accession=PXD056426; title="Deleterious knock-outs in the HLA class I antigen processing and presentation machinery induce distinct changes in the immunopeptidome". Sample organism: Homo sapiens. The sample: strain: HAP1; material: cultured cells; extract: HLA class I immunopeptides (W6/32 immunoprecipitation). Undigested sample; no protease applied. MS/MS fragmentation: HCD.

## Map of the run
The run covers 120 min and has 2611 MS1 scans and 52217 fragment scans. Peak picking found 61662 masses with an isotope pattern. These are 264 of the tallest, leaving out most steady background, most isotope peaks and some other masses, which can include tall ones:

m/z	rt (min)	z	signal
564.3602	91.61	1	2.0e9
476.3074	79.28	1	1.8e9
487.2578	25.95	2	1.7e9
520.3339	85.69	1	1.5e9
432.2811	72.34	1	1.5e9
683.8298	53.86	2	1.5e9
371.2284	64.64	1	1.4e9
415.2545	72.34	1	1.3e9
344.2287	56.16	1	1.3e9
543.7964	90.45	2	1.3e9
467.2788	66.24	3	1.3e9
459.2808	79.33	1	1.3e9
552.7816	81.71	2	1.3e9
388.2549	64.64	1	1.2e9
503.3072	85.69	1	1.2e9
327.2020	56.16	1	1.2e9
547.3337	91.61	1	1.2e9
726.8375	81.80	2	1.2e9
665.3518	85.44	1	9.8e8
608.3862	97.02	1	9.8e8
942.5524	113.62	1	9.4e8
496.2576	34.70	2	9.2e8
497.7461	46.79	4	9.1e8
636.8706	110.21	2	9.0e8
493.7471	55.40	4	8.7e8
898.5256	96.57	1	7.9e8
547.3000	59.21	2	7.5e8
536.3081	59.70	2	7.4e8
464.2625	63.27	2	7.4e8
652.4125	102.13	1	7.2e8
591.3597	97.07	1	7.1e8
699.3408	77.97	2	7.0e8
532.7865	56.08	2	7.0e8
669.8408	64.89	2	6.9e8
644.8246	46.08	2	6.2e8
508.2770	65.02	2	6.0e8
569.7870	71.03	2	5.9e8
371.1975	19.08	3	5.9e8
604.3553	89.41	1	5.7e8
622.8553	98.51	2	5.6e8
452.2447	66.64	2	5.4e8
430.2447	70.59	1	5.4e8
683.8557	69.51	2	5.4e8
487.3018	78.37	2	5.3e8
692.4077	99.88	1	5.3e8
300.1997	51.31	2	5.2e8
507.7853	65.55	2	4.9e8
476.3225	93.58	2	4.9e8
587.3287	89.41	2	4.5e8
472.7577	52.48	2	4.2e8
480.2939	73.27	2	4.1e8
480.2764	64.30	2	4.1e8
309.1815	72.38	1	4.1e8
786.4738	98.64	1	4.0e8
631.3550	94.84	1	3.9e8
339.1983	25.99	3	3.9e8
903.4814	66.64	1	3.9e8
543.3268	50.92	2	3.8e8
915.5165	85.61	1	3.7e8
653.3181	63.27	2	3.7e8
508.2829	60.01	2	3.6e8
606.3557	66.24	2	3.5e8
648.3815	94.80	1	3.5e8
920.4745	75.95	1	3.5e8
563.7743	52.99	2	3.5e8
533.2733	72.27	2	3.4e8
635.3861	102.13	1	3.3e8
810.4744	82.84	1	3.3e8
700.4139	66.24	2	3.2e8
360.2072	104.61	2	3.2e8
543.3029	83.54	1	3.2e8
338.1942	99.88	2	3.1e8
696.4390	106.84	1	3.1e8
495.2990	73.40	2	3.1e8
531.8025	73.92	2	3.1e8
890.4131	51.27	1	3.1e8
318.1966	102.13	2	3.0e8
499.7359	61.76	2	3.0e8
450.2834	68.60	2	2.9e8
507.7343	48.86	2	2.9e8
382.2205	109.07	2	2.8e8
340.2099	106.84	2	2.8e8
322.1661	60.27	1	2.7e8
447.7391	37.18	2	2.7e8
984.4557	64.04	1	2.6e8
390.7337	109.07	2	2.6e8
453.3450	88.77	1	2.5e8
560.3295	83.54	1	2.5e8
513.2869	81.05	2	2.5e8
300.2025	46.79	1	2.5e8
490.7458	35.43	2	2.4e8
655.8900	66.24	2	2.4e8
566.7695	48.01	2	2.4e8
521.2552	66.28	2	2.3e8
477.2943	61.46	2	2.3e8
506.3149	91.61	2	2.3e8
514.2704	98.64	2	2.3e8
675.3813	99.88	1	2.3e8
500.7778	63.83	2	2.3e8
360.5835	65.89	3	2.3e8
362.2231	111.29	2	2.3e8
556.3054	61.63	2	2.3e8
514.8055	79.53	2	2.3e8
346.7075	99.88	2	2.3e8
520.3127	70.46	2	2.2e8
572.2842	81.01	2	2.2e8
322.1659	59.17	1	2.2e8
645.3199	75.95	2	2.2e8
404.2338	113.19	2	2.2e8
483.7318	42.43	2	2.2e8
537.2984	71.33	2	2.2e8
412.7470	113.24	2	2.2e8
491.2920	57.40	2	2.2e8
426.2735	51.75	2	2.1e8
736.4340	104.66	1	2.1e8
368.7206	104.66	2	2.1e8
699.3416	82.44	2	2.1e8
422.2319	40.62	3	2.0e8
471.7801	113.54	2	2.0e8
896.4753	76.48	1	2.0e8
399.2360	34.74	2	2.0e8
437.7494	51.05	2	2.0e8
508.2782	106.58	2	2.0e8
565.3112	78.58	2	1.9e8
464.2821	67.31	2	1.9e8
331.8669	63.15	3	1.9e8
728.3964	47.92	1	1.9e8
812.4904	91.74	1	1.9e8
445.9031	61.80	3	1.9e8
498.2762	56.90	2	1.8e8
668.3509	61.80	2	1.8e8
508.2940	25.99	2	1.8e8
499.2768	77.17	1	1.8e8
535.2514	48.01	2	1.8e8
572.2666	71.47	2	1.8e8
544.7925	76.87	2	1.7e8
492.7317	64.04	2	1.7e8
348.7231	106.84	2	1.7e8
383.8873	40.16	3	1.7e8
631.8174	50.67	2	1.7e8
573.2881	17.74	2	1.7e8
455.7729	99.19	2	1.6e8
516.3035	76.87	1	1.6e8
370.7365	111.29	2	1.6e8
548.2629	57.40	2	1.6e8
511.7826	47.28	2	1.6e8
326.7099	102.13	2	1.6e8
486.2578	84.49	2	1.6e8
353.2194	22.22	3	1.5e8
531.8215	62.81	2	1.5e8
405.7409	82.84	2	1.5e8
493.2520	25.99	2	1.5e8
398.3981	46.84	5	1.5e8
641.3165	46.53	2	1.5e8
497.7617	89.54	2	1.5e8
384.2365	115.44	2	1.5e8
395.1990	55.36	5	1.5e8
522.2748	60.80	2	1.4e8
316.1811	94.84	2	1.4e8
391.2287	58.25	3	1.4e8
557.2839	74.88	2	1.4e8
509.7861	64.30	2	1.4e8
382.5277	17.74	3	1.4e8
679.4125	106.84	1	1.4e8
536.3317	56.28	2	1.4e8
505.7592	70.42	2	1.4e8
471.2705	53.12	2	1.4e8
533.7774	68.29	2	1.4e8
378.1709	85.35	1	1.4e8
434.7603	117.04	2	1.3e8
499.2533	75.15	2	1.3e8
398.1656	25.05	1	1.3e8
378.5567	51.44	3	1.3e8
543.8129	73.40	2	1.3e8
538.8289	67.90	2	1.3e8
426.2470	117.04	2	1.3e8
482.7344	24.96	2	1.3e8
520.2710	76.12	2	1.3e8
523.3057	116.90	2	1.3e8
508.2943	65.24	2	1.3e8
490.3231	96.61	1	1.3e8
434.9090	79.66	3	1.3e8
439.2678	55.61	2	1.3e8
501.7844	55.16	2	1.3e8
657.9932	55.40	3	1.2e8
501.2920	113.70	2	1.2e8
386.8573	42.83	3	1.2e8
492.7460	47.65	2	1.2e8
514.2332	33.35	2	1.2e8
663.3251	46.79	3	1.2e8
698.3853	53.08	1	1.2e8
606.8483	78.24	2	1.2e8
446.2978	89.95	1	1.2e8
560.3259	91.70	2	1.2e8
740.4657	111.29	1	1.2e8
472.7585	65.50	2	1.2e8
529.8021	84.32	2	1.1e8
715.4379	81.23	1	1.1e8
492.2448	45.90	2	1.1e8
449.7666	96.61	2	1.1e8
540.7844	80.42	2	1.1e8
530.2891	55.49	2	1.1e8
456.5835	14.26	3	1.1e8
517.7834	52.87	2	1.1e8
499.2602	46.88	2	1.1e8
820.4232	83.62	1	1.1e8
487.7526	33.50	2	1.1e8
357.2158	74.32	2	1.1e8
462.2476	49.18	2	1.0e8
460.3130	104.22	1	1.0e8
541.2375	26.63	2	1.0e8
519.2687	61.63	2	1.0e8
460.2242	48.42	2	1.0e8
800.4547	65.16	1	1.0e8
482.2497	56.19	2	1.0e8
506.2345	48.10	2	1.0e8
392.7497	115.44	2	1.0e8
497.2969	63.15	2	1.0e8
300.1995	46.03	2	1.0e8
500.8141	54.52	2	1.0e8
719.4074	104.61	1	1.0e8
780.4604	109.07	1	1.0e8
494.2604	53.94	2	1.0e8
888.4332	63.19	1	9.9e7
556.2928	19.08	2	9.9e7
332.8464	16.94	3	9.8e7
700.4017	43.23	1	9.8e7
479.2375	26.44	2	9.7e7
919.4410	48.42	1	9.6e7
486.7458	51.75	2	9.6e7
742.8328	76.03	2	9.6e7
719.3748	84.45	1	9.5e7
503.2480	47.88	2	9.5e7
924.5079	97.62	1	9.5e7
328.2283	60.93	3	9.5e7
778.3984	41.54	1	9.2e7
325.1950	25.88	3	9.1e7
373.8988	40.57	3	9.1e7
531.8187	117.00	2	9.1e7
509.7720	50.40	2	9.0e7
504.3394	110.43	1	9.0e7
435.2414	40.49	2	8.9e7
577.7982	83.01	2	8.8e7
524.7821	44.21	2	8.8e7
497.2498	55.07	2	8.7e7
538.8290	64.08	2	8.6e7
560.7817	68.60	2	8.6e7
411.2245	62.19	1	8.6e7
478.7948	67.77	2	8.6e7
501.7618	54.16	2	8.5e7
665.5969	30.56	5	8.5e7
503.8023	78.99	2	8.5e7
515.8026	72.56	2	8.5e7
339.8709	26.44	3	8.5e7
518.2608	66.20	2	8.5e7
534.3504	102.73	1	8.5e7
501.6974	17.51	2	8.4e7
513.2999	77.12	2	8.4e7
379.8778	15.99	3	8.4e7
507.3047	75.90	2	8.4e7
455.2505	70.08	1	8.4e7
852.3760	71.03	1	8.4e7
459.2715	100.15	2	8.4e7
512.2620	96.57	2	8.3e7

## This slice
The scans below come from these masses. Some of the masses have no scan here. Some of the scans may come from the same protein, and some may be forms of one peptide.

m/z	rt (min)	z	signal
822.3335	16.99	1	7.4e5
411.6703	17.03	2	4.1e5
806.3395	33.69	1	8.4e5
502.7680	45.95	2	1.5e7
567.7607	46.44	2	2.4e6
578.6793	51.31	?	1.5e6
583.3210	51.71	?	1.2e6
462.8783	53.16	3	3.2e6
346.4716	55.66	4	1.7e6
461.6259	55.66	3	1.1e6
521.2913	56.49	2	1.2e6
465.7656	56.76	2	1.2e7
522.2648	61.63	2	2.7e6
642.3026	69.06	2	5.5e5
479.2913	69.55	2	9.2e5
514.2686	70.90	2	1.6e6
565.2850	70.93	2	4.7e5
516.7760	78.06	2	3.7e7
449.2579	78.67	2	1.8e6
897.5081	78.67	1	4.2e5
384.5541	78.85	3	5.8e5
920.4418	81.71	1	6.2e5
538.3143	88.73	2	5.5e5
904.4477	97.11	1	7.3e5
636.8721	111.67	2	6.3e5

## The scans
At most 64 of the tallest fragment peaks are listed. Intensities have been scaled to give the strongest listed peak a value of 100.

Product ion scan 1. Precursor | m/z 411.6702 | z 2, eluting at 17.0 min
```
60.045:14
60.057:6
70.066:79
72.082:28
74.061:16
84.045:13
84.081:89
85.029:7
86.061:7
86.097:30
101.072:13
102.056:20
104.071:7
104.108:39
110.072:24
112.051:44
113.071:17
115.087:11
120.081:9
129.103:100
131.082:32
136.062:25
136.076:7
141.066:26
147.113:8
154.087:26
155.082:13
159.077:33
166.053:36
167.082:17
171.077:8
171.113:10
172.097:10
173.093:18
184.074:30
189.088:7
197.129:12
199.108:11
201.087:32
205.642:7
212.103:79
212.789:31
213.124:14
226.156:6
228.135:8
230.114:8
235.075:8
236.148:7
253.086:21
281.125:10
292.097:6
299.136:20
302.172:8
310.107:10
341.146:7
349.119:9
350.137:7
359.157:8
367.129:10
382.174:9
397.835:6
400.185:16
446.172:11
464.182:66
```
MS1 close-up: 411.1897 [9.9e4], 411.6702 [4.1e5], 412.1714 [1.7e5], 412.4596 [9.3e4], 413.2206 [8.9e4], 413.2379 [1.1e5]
Peptide candidates:
#1 GTAEPGGSM[Oxidation] (99%)
Assigned peaks: P immonium 70.066; b3-H2O 212.103; y5 464.182; y1 166.053; b2 159.077; a2 131.082; b2-H2O 141.066; y2 253.086; E immonium 102.056; internal PGGS 299.136; y5-CH4SO 400.185; T immonium 74.061; S immonium 60.045; E-H2O immonium 84.045; y5-H2O 446.172; y4 367.129; y3 310.107; y4-H2O 349.119; y2-H2O 235.075; b3 230.114; b4 359.157; b4-H2O 341.146; y2-CH4SO 189.088; y3-H2O 292.097

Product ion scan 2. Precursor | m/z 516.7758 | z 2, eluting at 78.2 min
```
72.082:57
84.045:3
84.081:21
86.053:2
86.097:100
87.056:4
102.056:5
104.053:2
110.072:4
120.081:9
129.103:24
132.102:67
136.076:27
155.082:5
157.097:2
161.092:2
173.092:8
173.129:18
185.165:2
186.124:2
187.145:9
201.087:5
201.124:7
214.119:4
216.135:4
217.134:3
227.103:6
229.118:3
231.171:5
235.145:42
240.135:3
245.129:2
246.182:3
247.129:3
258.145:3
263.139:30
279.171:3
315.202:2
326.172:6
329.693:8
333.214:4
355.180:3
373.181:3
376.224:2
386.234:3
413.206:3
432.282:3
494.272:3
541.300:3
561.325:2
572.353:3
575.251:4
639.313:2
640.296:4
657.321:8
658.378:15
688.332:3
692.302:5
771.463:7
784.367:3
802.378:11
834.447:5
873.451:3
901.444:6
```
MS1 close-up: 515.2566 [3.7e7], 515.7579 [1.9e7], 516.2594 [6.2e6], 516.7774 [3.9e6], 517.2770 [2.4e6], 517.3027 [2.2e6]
Peptide candidates:
#1 KEEMGIGGVL (99%)
Assigned peaks: L/I immonium 86.097; y1 132.102; V immonium 72.082; internal GV-CO 129.103; K-NH3 immonium 84.081; b8 802.378; b9 901.444; y2 231.171; E immonium 102.056; internal GGV 214.119; b5 575.251; E-H2O immonium 84.045; a9 873.451; b6 688.332; b2 258.145; b8-H2O 784.367; b2-H2O 240.135; b7++ 373.181; M immonium 104.053; internal GV 157.097

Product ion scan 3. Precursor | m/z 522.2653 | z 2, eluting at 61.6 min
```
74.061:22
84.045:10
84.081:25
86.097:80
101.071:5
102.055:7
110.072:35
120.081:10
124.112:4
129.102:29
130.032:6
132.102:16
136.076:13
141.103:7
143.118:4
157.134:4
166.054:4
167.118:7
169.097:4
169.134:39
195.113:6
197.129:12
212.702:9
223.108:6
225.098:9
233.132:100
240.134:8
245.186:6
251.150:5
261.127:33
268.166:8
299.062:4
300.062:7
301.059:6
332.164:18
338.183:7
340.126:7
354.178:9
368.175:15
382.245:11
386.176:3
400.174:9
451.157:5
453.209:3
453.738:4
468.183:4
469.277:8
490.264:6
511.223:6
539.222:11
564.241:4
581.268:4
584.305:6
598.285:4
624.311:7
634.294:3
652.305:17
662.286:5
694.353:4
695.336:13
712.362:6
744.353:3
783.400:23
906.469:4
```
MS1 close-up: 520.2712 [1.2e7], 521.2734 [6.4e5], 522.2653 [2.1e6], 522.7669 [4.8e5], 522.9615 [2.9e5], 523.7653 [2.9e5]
Peptide candidates:
#1 M[Oxidation]LAQDSHLL (99%)
Assigned peaks: a2 233.132; L/I immonium 86.097; H immonium 110.072; b2 261.127; y7 783.400; b3 332.164; y1 132.102; y6-NH3 695.336; b2-CH4SO 197.129; y3 382.245; Q-NH3 immonium 84.045; internal SH 225.098; b7++ 400.174; y4 469.277; b3-CH4SO 268.166; internal SHL 338.183; internal DSH 340.126; y6 712.362; parent-CH4SO++ 490.264; y5 584.305; y2 245.186; internal HL 251.150; Q immonium 101.071; b6 662.286; internal QDSH 468.183; y6-H2O 694.353; b6-CH4SO 598.285; internal DSHL 453.209

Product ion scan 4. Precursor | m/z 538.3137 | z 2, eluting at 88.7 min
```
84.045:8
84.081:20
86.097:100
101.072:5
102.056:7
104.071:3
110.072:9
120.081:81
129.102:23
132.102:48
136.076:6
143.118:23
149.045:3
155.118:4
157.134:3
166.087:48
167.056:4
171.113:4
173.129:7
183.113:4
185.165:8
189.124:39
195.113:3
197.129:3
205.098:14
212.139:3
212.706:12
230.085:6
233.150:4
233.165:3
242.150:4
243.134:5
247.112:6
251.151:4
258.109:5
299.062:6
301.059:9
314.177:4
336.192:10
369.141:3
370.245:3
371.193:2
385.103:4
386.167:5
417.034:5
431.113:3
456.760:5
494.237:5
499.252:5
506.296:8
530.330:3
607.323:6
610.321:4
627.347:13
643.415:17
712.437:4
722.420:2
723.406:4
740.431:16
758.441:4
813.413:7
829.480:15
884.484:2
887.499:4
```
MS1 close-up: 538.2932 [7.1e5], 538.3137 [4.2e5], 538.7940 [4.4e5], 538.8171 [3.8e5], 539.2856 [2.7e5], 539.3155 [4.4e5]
Peptide candidates:
#1 KIQEQIFGL (99%)
Assigned peaks: L/I immonium 86.097; F immonium 120.081; y1 132.102; y2 189.124; K-NH3 immonium 84.081; b6 740.431; internal FG 205.098; b5 627.347; y3 336.192; E-H2O immonium 84.045; E immonium 102.056; internal QE 258.109; internal QEQ 386.167; Q immonium 101.072; internal IQEQ 499.252; a6 712.437; b7 887.499; b5++ 314.177; internal IQ 242.150; b6-NH3 723.406; b5-NH3 610.321; y2-H2O 171.113; b3 370.245; internal IQE 371.193; b6-H2O 722.420
Probably mixed in: VM[Oxidation]ADIRELI (2+, m/z 538.30): b2 247.112; y4 530.330; y5 643.415; y6 758.441; y7 829.480

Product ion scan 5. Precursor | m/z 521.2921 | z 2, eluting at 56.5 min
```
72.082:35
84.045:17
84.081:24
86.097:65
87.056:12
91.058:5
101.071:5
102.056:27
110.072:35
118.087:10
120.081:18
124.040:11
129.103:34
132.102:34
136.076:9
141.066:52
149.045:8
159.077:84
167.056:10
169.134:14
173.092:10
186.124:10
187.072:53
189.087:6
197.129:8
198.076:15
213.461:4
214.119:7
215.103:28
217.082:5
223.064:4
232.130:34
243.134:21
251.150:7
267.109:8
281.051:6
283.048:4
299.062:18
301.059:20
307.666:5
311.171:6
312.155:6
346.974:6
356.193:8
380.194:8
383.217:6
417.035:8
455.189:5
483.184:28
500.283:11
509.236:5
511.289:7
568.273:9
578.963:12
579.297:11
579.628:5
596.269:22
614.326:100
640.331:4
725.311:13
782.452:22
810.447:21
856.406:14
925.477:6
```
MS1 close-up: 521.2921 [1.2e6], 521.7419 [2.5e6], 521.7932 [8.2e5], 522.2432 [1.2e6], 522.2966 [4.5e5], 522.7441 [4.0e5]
Peptide candidates:
#1 RTLENPVNV (98%)
Assigned peaks: b5 614.326; L/I immonium 86.097; V immonium 72.082; y2 232.130; y2-NH3 215.103; E immonium 102.056; a7 782.452; b7 810.447; E-H2O immonium 84.045; N immonium 87.056; b4 500.283; y1 118.087; b6++ 356.193; y2-H2O 214.119; internal NPV 311.171; b5++ 307.666

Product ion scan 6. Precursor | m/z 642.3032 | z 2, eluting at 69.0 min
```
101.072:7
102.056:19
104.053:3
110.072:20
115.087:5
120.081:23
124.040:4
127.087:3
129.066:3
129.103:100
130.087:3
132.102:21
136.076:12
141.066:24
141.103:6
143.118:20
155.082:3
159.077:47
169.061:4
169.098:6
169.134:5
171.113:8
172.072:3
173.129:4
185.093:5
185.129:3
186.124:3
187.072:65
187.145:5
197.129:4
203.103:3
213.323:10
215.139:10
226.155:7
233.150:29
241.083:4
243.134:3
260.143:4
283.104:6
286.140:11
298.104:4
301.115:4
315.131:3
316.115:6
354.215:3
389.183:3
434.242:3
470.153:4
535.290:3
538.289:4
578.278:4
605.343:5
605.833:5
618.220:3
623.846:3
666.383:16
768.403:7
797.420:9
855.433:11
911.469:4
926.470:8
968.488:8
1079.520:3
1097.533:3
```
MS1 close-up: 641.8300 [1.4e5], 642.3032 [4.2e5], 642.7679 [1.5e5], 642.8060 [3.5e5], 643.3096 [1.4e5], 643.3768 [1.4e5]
Peptide candidates:
#1 GEEGNMKFGTTL (99%)
Assigned peaks: b2 187.072; a2 159.077; y2 233.150; F immonium 120.081; y1 132.102; E immonium 102.056; y6 666.383; y2-H2O 215.139; y7 797.420; y9 968.488; internal EGN-H2O 283.104; b3 316.115; internal TT-H2O 185.093; b2-H2O 169.061; internal MK 260.143; internal EGN 301.115; b5-NH3 470.153; b3-H2O 298.104; y5 538.289; y8 911.469; M immonium 104.053; internal KFGT 434.242; y10-H2O 1079.520; internal GN 172.072; internal TT 203.103; b6 618.220; y10 1097.533

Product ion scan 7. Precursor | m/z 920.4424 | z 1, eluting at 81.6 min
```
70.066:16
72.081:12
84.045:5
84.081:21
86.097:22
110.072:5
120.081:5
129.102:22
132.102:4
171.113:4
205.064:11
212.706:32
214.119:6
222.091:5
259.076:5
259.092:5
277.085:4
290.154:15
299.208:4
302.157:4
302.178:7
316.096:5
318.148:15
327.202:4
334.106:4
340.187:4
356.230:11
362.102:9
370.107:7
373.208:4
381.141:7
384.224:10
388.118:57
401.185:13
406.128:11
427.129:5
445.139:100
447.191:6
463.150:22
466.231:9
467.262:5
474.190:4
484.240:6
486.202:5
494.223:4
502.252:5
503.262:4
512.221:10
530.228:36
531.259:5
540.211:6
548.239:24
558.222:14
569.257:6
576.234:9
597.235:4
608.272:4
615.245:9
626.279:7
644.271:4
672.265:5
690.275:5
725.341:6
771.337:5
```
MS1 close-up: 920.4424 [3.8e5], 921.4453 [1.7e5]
Against scan 2, the neutral mass is about 112.10 Da lighter. Shared peaks include that scan's y1. Shifted by that mass: that scan's b5 to 463.150 (b4 here), b6 to 576.234 (b5 here), b8 to 690.275 (b7 here).
Peptide candidates:
#1 EEM[Oxidation]GIGGVL (99%)
Assigned peaks: b4-H2O 445.139; a5 548.239; b4 463.150; L/I immonium 86.097; internal M[Oxidation]GI 318.148; b5-H2O 558.222; V immonium 72.081; b3 406.128; b6-H2O 615.245; b5 576.234; b7-CH4SO 626.279; internal GGV 214.119; b6-CH4SO 569.257; internal EM[Oxidation]GI 447.191; internal EM[Oxidation]G-H2O 316.096; b2 259.092; b7 690.275; b7-H2O 672.265; E-H2O immonium 84.045; b8-H2O 771.337; internal EM[Oxidation]G 334.106; y4-H2O 327.202; y1 132.102

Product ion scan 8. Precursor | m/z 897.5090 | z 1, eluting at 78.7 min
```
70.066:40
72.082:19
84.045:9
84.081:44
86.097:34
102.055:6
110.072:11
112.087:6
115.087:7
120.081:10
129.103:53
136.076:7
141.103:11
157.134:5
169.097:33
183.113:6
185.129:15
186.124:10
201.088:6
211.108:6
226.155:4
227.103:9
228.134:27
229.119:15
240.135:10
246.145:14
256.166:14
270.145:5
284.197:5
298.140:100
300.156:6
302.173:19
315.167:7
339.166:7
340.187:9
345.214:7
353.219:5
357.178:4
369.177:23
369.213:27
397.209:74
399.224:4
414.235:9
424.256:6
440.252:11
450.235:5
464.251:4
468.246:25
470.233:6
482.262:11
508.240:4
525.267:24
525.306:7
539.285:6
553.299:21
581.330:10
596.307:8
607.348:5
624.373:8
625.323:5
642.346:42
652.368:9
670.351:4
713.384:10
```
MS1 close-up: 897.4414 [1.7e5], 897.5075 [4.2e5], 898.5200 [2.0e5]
Peptide candidates:
#1 ALAPAEVQV (99%)
Assigned peaks: internal PAE 298.140; internal PAEV 397.209; y6 642.346; P immonium 70.066; L/I immonium 86.097; y2-H2O 228.134; internal PAEVQ 525.267; internal APAE 369.177; b6 553.299; V immonium 72.082; b2 185.129; y2 246.145; b3 256.166; y7 713.384; internal APA 240.135; b7 652.368; E-H2O immonium 84.045; a7 624.373; y3 345.214; internal EVQ-H2O 339.166; a6 525.306; internal AEV 300.156; b5 424.256; E immonium 102.055; y6-NH3 625.323; a2 157.134; b4 353.219; internal EVQ 357.178

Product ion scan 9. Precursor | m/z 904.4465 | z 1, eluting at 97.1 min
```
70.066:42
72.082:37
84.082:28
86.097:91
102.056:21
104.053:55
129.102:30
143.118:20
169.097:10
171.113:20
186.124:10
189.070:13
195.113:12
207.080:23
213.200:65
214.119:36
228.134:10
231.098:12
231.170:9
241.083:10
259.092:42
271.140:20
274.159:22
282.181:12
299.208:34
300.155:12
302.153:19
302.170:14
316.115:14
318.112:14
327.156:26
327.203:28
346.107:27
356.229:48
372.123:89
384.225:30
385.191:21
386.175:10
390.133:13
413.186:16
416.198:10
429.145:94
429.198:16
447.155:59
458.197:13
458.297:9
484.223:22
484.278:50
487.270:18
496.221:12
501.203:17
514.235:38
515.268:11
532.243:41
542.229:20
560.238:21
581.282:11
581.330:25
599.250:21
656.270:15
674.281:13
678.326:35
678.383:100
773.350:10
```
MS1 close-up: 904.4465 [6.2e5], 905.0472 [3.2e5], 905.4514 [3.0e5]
Compared with scan 7, the neutral mass is about 16.00 Da lighter. Recurring here: that scan's b2. Moved by the same mass: scan 7's b3 to 390.133, b4 to 447.155, b5 to 560.238, b7 to 674.281.
Peptide candidates:
#1 EEMGIGGVL (99%)
Assigned peaks: b4-H2O 429.145; L/I immonium 86.097; b4 447.155; M immonium 104.053; b2 259.092; a5 532.243; V immonium 72.082; internal GGV 214.119; y4-H2O 327.203; b5 560.238; a1 102.056; b6-H2O 599.250; b5-H2O 542.229; internal MGI 302.153; b7-H2O 656.270; internal EMG 318.112; b7 674.281; b3 390.133; a2 231.098; b8 773.350; internal GIG 228.134; y5 458.297; y2 231.170

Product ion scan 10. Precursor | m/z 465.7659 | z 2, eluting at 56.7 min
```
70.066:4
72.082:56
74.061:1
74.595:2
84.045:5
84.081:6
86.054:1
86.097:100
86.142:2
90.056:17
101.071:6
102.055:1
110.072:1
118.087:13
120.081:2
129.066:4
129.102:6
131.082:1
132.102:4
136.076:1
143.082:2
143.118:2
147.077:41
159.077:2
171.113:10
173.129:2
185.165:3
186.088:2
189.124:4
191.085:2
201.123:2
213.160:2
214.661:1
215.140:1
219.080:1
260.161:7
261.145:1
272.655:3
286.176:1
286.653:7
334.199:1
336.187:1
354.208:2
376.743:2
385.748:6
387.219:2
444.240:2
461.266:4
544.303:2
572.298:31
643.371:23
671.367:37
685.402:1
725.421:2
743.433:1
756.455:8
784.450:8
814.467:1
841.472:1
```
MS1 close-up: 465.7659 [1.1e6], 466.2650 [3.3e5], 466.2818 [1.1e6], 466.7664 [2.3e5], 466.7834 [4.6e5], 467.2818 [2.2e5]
Peptide candidates:
#1 RMVGQVLGA (99%)
Assigned peaks: L/I immonium 86.097; V immonium 72.082; y2 147.077; b6 671.367; b5 572.298; y7 643.371; y1 90.056; internal LG 171.113; b7 784.450; a7 756.455; b5++ 286.653; y3 260.161; Q immonium 101.071; Q-NH3 immonium 84.045; y2-H2O 129.066; internal VL-CO 185.165; a5 544.303; internal VL 213.160; internal GQ 186.088; b3 387.219; b4 444.240; internal LG-CO 143.118; b6++ 336.187; b8 841.472

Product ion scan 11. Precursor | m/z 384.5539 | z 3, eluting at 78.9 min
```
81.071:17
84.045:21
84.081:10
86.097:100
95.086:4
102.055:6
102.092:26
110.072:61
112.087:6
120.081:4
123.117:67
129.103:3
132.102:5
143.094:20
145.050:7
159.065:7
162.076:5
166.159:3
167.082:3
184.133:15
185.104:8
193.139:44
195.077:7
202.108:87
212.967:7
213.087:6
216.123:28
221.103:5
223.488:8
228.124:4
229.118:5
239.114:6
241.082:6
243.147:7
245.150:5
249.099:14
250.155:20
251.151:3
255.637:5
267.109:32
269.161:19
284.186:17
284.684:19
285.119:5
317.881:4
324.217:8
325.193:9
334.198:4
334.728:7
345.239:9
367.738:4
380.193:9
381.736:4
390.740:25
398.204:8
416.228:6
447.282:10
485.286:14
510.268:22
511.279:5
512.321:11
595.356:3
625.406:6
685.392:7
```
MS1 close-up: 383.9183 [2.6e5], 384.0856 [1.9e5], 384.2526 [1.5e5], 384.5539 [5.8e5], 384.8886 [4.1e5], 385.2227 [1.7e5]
Peptide candidates:
#1 EEIRILEHL (99%)
Assigned peaks: L/I immonium 86.097; H immonium 110.072; y6++ 390.740; b4-H2O 510.268; E-H2O immonium 84.045; y2 269.161; internal EIRI 512.321; y7++ 447.282; y3-H2O 380.193; y3 398.204; a1 102.055; b2-H2O 241.082; R-NH3 immonium 112.087; y1 132.102; b4-H2O++ 255.637; y6-H2O++ 381.736; y2-H2O 251.151

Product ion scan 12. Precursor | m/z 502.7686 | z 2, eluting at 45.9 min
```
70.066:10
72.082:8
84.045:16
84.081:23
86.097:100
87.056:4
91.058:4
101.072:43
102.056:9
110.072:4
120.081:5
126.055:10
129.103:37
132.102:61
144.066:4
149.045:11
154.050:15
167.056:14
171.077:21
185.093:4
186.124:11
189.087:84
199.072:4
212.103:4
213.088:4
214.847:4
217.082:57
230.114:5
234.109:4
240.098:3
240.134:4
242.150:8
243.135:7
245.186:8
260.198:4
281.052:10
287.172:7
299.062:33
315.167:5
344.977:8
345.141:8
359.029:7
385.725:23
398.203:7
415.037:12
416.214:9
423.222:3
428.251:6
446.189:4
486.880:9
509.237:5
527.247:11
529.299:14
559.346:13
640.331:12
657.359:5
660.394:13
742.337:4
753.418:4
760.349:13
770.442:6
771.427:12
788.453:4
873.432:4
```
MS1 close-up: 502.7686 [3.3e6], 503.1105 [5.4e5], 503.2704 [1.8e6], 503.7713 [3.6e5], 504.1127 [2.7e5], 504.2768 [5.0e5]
Peptide candidates:
#1 SEQTGKELL (99%)
Assigned peaks: L/I immonium 86.097; a2 189.087; y1 132.102; b2 217.082; Q immonium 101.072; K-NH3 immonium 84.081; y7-H2O++ 385.725; E-H2O immonium 84.045; y5 559.346; b7 760.349; y6 660.394; y7-NH3 771.427; internal GK 186.124; E immonium 102.056; internal TGKE 416.214; y2 245.186; b3 345.141; internal EL 243.135; internal TGK 287.172; internal GKEL 428.251; y7-H2O 770.442; internal GKE 315.167; internal QT 230.114; b7-H2O 742.337; b2-H2O 199.072; internal QT-H2O 212.103; b8 873.432; y7 788.453; b4 446.189

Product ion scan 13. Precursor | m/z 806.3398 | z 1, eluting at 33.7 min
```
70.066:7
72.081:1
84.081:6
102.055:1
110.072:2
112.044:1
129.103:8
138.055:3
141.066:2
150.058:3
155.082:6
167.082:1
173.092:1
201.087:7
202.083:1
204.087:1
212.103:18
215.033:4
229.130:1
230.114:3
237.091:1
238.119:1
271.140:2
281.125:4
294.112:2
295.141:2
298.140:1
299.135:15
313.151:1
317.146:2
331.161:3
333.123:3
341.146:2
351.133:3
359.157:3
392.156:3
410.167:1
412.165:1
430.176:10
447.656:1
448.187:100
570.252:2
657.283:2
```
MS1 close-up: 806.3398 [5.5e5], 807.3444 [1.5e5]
Against scan 1, the neutral mass is about 15.99 Da lighter. Recurring here: scan 1's b3 and b4. Moved by the same mass: scan 1's y1 to 150.058, y2 to 237.091, y3 to 294.112, y4 to 351.133, y5 to 448.187.
Peptide candidates:
#1 GTAEPGGSM (99%)
Assigned peaks: y5 448.187; internal PGG 212.103; internal PGGS 299.135; y5-H2O 430.176; internal AE 201.087; P immonium 70.066; internal PG 155.082; b3 230.114; y4-H2O 333.123; y4 351.133; a4 331.161; y1 150.058; b4 359.157; b4-H2O 341.146; b7 570.252; y3 294.112; b8 657.283; internal TA 173.092; y2 237.091; internal GGS 202.083; E immonium 102.055; internal AEP 298.140

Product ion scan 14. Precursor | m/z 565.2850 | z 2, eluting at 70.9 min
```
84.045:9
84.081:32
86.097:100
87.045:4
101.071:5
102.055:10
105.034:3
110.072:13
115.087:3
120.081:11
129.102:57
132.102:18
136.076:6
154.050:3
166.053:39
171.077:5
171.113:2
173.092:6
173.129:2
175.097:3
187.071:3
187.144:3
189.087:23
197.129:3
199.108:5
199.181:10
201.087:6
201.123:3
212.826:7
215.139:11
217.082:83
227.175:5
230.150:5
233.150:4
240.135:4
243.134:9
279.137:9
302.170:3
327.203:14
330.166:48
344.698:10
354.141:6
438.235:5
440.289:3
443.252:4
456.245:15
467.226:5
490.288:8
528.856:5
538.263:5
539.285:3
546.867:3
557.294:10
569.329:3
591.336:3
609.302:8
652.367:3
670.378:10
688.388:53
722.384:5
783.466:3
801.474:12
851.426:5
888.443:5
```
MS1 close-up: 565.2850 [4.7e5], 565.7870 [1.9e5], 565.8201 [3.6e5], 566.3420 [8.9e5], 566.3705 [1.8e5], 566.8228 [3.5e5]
Peptide candidates:
#1 SEHLAAIEIM[Oxidation] (99%)
Assigned peaks: L/I immonium 86.097; b2 217.082; y1 166.053; a2 189.087; H immonium 110.072; y2-CH4SO 215.139; E immonium 102.055; E-H2O immonium 84.045; y2 279.137; b6 609.302; b3 354.141; b5 538.263; b7 722.384; b8 851.426; b4 467.226

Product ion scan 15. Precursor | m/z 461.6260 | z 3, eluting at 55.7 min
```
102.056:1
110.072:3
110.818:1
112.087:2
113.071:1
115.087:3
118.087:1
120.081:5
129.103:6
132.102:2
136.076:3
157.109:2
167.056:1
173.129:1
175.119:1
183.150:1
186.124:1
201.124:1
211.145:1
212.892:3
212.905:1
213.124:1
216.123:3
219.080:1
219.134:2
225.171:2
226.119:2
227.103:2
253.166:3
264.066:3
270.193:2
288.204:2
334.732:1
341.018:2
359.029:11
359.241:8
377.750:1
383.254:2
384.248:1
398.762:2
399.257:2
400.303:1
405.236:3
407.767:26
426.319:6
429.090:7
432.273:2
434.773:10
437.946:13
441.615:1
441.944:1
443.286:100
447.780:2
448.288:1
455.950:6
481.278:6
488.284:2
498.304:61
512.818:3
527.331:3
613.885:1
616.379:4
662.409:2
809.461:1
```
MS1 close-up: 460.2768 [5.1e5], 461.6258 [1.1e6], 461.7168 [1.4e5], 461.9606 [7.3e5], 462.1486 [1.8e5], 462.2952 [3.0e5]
Peptide candidates:
#1 RLLDLRKEIRA (99%)
Assigned peaks: y7++ 443.286; b4 498.304; y7-NH3++ 434.773; y3 359.241; parent-NH3+++ 455.950; b4-NH3 481.278; y5 616.379; b2-NH3 253.166; internal LRKE 527.331; b8++ 512.818; b2 270.193; R-NH3 immonium 112.087; y4 488.284; y10++ 613.885; E immonium 102.056; b6++ 384.248

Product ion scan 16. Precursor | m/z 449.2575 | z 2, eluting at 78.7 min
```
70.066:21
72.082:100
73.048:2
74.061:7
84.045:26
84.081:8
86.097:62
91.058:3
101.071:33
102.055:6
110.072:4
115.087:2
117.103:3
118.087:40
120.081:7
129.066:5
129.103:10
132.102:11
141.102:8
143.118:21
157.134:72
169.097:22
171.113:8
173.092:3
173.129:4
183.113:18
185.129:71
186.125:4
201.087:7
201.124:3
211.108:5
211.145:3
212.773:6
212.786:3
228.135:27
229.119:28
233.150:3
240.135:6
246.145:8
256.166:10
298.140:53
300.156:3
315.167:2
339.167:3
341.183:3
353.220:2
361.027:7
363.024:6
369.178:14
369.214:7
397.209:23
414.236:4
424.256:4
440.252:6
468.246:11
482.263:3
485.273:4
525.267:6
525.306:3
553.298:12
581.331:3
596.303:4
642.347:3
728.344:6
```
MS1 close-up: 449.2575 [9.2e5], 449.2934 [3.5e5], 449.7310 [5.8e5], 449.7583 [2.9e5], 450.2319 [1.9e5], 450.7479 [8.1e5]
The same neutral mass as scan 8, at another charge and at about the same time. Shared peaks include scan 8's b2, b3, b4, b5, b6, y2 and y6.
Peptide candidates:
#1 ALAPAEVQV (99%)
Assigned peaks: V immonium 72.082; a2 157.134; b2 185.129; L/I immonium 86.097; internal PAE 298.140; y1 118.087; Q immonium 101.071; y2-NH3 229.119; y2-H2O 228.135; E-H2O immonium 84.045; internal PAEV 397.209; internal AP 169.097; P immonium 70.066; internal APAE 369.178; b6 553.298; b3 256.166; y2 246.145; internal AP-CO 141.102; internal AE 201.087; E immonium 102.055; internal PAEVQ 525.267; parent-H2O++ 440.252; internal APA 240.135; b5 424.256; internal AEV 300.156; y6 642.347; a6 525.306; internal AE-CO 173.092; b4 353.220

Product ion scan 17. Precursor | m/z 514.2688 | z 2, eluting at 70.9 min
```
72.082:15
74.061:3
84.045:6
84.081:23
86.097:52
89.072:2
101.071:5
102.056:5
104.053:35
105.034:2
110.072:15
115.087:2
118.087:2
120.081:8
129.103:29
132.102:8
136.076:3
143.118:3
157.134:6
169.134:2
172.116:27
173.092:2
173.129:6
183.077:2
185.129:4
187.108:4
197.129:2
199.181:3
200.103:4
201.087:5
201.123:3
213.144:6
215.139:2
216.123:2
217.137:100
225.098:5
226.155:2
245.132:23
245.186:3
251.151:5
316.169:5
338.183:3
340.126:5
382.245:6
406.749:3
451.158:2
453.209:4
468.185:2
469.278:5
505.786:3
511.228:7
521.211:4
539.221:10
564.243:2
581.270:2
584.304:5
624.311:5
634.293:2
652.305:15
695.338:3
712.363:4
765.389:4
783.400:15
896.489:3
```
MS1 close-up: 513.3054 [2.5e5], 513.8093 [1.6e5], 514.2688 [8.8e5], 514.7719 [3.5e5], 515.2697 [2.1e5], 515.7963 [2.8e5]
Relative to scan 3, the neutral mass is about 15.99 Da lighter. Shared peaks include that scan's y1, y2, y3, y4, y5, y6 and y7. Moved by the same mass: scan 3's b2 to 245.132, b3 to 316.169.
Peptide candidates:
#1 MLAQDSHLL (99%)
Assigned peaks: a2 217.137; L/I immonium 86.097; M immonium 104.053; b2 245.132; y7 783.400; H immonium 110.072; y1 132.102; y3 382.245; Q-NH3 immonium 84.045; internal LA-CO 157.134; internal DSH 340.126; Q immonium 101.071; internal SH 225.098; internal HL 251.151; y4 469.278; y5 584.304; b3 316.169; internal LA 185.129; internal DSHL 453.209; y7-H2O 765.389; internal AQ 200.103; y6 712.363; internal SHL 338.183; y2 245.186; y6-NH3 695.338; y8 896.489; internal QDSH 468.185

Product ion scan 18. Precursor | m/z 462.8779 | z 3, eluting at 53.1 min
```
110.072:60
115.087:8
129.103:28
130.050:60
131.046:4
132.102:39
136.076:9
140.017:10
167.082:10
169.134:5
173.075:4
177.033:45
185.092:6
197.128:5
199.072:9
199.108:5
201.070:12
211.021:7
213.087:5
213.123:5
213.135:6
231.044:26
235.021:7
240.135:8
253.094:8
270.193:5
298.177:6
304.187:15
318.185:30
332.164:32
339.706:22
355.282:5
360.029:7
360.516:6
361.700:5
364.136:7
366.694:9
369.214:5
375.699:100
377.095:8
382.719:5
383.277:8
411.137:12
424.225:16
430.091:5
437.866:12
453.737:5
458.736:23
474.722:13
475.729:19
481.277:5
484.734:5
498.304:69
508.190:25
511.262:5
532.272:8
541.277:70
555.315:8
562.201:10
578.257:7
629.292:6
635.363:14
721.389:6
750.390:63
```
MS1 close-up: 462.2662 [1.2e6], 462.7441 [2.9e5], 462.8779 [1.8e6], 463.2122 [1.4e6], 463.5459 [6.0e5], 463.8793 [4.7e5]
Peptide candidates: not identified

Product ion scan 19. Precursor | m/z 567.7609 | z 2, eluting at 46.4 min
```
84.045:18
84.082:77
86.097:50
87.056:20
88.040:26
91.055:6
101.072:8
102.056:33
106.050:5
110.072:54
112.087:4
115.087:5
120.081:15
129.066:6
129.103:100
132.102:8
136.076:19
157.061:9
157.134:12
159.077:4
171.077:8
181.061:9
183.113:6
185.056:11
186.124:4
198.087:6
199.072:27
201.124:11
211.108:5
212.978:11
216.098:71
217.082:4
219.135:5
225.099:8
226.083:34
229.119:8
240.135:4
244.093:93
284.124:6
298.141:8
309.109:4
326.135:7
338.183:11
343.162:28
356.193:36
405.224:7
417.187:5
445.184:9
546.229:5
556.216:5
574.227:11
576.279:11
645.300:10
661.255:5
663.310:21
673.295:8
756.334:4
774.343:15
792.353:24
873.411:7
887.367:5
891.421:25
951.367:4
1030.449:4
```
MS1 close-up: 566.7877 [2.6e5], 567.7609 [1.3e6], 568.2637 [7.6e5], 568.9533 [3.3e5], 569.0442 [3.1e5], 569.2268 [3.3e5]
Peptide candidates:
#1 NEVESGYHSL (99%)
Assigned peaks: b2 244.093; a2 216.098; H immonium 110.072; L/I immonium 86.097; y3 356.193; b2-H2O 226.083; E immonium 102.056; b3 343.162; internal ES-H2O 199.072; y8 891.421; y7 792.353; y6 663.310; a1 87.056; Y immonium 136.076; E-H2O immonium 84.045; y7-H2O 774.343; y3-H2O 338.183; y2-H2O 201.124; y5 576.279; y6-H2O 645.300; internal SGYH 445.184; y1 132.102; internal HS 225.099; internal EV 229.119; b3-NH3 326.135; y8-H2O 873.411; y2 219.135; internal EV-H2O 211.108; internal ES 217.082

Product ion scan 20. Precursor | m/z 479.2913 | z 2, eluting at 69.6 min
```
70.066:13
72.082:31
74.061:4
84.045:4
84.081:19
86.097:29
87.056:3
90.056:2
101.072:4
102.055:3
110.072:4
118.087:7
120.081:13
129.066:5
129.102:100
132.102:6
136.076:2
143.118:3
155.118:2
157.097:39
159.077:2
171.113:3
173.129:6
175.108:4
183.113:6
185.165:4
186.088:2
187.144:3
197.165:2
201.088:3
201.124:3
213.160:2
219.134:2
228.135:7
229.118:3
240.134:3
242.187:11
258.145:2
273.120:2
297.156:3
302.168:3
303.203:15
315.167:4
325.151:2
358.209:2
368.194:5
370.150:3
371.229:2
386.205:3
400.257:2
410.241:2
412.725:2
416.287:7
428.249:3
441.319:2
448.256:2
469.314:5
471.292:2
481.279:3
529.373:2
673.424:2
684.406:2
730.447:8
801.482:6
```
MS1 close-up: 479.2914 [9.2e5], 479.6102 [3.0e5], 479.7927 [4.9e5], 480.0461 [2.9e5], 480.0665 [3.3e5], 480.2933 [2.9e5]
Peptide candidates:
#1 GVAGGSILKGV (99%)
Assigned peaks: a2 129.102; b2 157.097; V immonium 72.082; L/I immonium 86.097; K-NH3 immonium 84.081; y3 303.203; internal LK 242.187; y8 730.447; y4 416.287; b3 228.135; y1 118.087; y9 801.482; internal SI-CO 173.129; internal SI-H2O 183.113; internal AG 129.066; internal AG-CO 101.072; internal GGSI 315.167; y2 175.108; internal VA-CO 143.118; internal VA 171.113; internal GSI-H2O 240.134; internal SI 201.124; internal AGGS 273.120; internal GSI 258.145; internal AGG 186.088; internal GSIL 371.229; y7 673.424; y5 529.373

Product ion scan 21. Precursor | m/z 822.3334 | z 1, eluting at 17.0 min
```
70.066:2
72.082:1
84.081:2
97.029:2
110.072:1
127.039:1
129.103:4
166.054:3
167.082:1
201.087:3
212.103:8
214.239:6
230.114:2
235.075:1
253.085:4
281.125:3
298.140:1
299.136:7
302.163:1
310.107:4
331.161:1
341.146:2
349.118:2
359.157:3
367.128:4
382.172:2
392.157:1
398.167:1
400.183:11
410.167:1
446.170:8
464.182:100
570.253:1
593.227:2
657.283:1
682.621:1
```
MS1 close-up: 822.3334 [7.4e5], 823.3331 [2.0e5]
The same neutral mass as scan 1, at another charge and at about the same time. The peaks in common include that scan's b3, b4, y1, y2, y3, y4 and y5.
Peptide candidates:
#1 GTAEPGGSM[Oxidation] (99%)
Assigned peaks: y5 464.182; y5-CH4SO 400.183; internal PGG 212.103; y5-H2O 446.170; internal PGGS 299.136; y3 310.107; y4 367.128; y2 253.085; y1 166.054; internal AE 201.087; b4 359.157; y4-H2O 349.118; b4-H2O 341.146; P immonium 70.066; b3 230.114; y6 593.227; a4 331.161; b8 657.283; internal AEP 298.140; y2-H2O 235.075; b7 570.253

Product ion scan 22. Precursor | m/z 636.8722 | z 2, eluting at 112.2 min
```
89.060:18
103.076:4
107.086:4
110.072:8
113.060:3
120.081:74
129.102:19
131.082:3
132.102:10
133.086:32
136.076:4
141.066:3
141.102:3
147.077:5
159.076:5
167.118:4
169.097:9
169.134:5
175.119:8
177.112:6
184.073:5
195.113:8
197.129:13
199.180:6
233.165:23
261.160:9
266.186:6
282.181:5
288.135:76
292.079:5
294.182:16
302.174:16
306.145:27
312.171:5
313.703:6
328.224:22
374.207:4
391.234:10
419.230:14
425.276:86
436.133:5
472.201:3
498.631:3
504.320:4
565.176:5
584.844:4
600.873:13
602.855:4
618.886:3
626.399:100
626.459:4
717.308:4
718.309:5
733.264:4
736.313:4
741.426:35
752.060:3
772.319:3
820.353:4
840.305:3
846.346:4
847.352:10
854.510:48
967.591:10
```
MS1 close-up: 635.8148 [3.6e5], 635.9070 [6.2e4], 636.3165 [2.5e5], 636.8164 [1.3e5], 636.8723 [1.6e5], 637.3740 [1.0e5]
Peptide candidates: no peptide assigned

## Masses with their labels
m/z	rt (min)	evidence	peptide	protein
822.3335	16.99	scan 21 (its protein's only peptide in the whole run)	GTAEPGGSM[Oxidation]	SMTN (rests on one peptide)
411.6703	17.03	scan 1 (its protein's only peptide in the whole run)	GTAEPGGSM[Oxidation]	SMTN (rests on one peptide)
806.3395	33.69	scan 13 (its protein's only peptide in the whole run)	GTAEPGGSM	SMTN (rests on one peptide)
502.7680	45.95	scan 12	SEQTGKELL	ACLY
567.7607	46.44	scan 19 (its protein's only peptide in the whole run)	NEVESGYHSL	TOX (rests on one peptide)
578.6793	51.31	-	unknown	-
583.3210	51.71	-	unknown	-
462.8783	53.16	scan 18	unknown	-
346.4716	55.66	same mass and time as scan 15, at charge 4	RLLDLRKEIRA	ASPM
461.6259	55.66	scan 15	RLLDLRKEIRA	ASPM
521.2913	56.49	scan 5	RTLENPVNV	SEC16A
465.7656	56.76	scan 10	RMVGQVLGA	EIF2S3
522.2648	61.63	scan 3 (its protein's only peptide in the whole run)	M[Oxidation]LAQDSHLL	TOX2 (rests on one peptide)
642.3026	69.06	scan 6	GEEGNMKFGTTL	AZIN1
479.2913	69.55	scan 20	GVAGGSILKGV	EIF2S3 (or a close relative)
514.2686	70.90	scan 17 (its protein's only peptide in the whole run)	MLAQDSHLL	TOX2 (rests on one peptide)
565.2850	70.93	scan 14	SEHLAAIEIM[Oxidation]	EIF2S3 (or a close relative)
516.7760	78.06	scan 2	KEEMGIGGVL	ACLY
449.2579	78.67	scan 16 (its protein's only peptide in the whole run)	ALAPAEVQV	CNNM3 (rests on one peptide)
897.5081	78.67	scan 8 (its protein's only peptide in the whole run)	ALAPAEVQV	CNNM3 (rests on one peptide)
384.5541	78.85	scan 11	EEIRILEHL	DYRK3 (or a close relative)
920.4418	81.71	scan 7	EEM[Oxidation]GIGGVL	ACLY
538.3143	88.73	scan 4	KIQEQIFGL	JADE3
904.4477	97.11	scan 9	EEMGIGGVL	ACLY
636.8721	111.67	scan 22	unknown	-

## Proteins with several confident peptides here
- Scans 2, 7, 9 and 12: 3 peptides of ATP-citrate synthase (ACLY, P53396). These scans cover residues 7-15 and 864-873 of its 1101 residues.
- Scans 10, 14 and 20: 3 peptides of Eukaryotic translation initiation factor 2 subunit 3 (EIF2S3, P41091). These scans cover residues 171-180, 277-287 and 352-360 of its 472 residues. 2 of the peptides could also come from a close relative.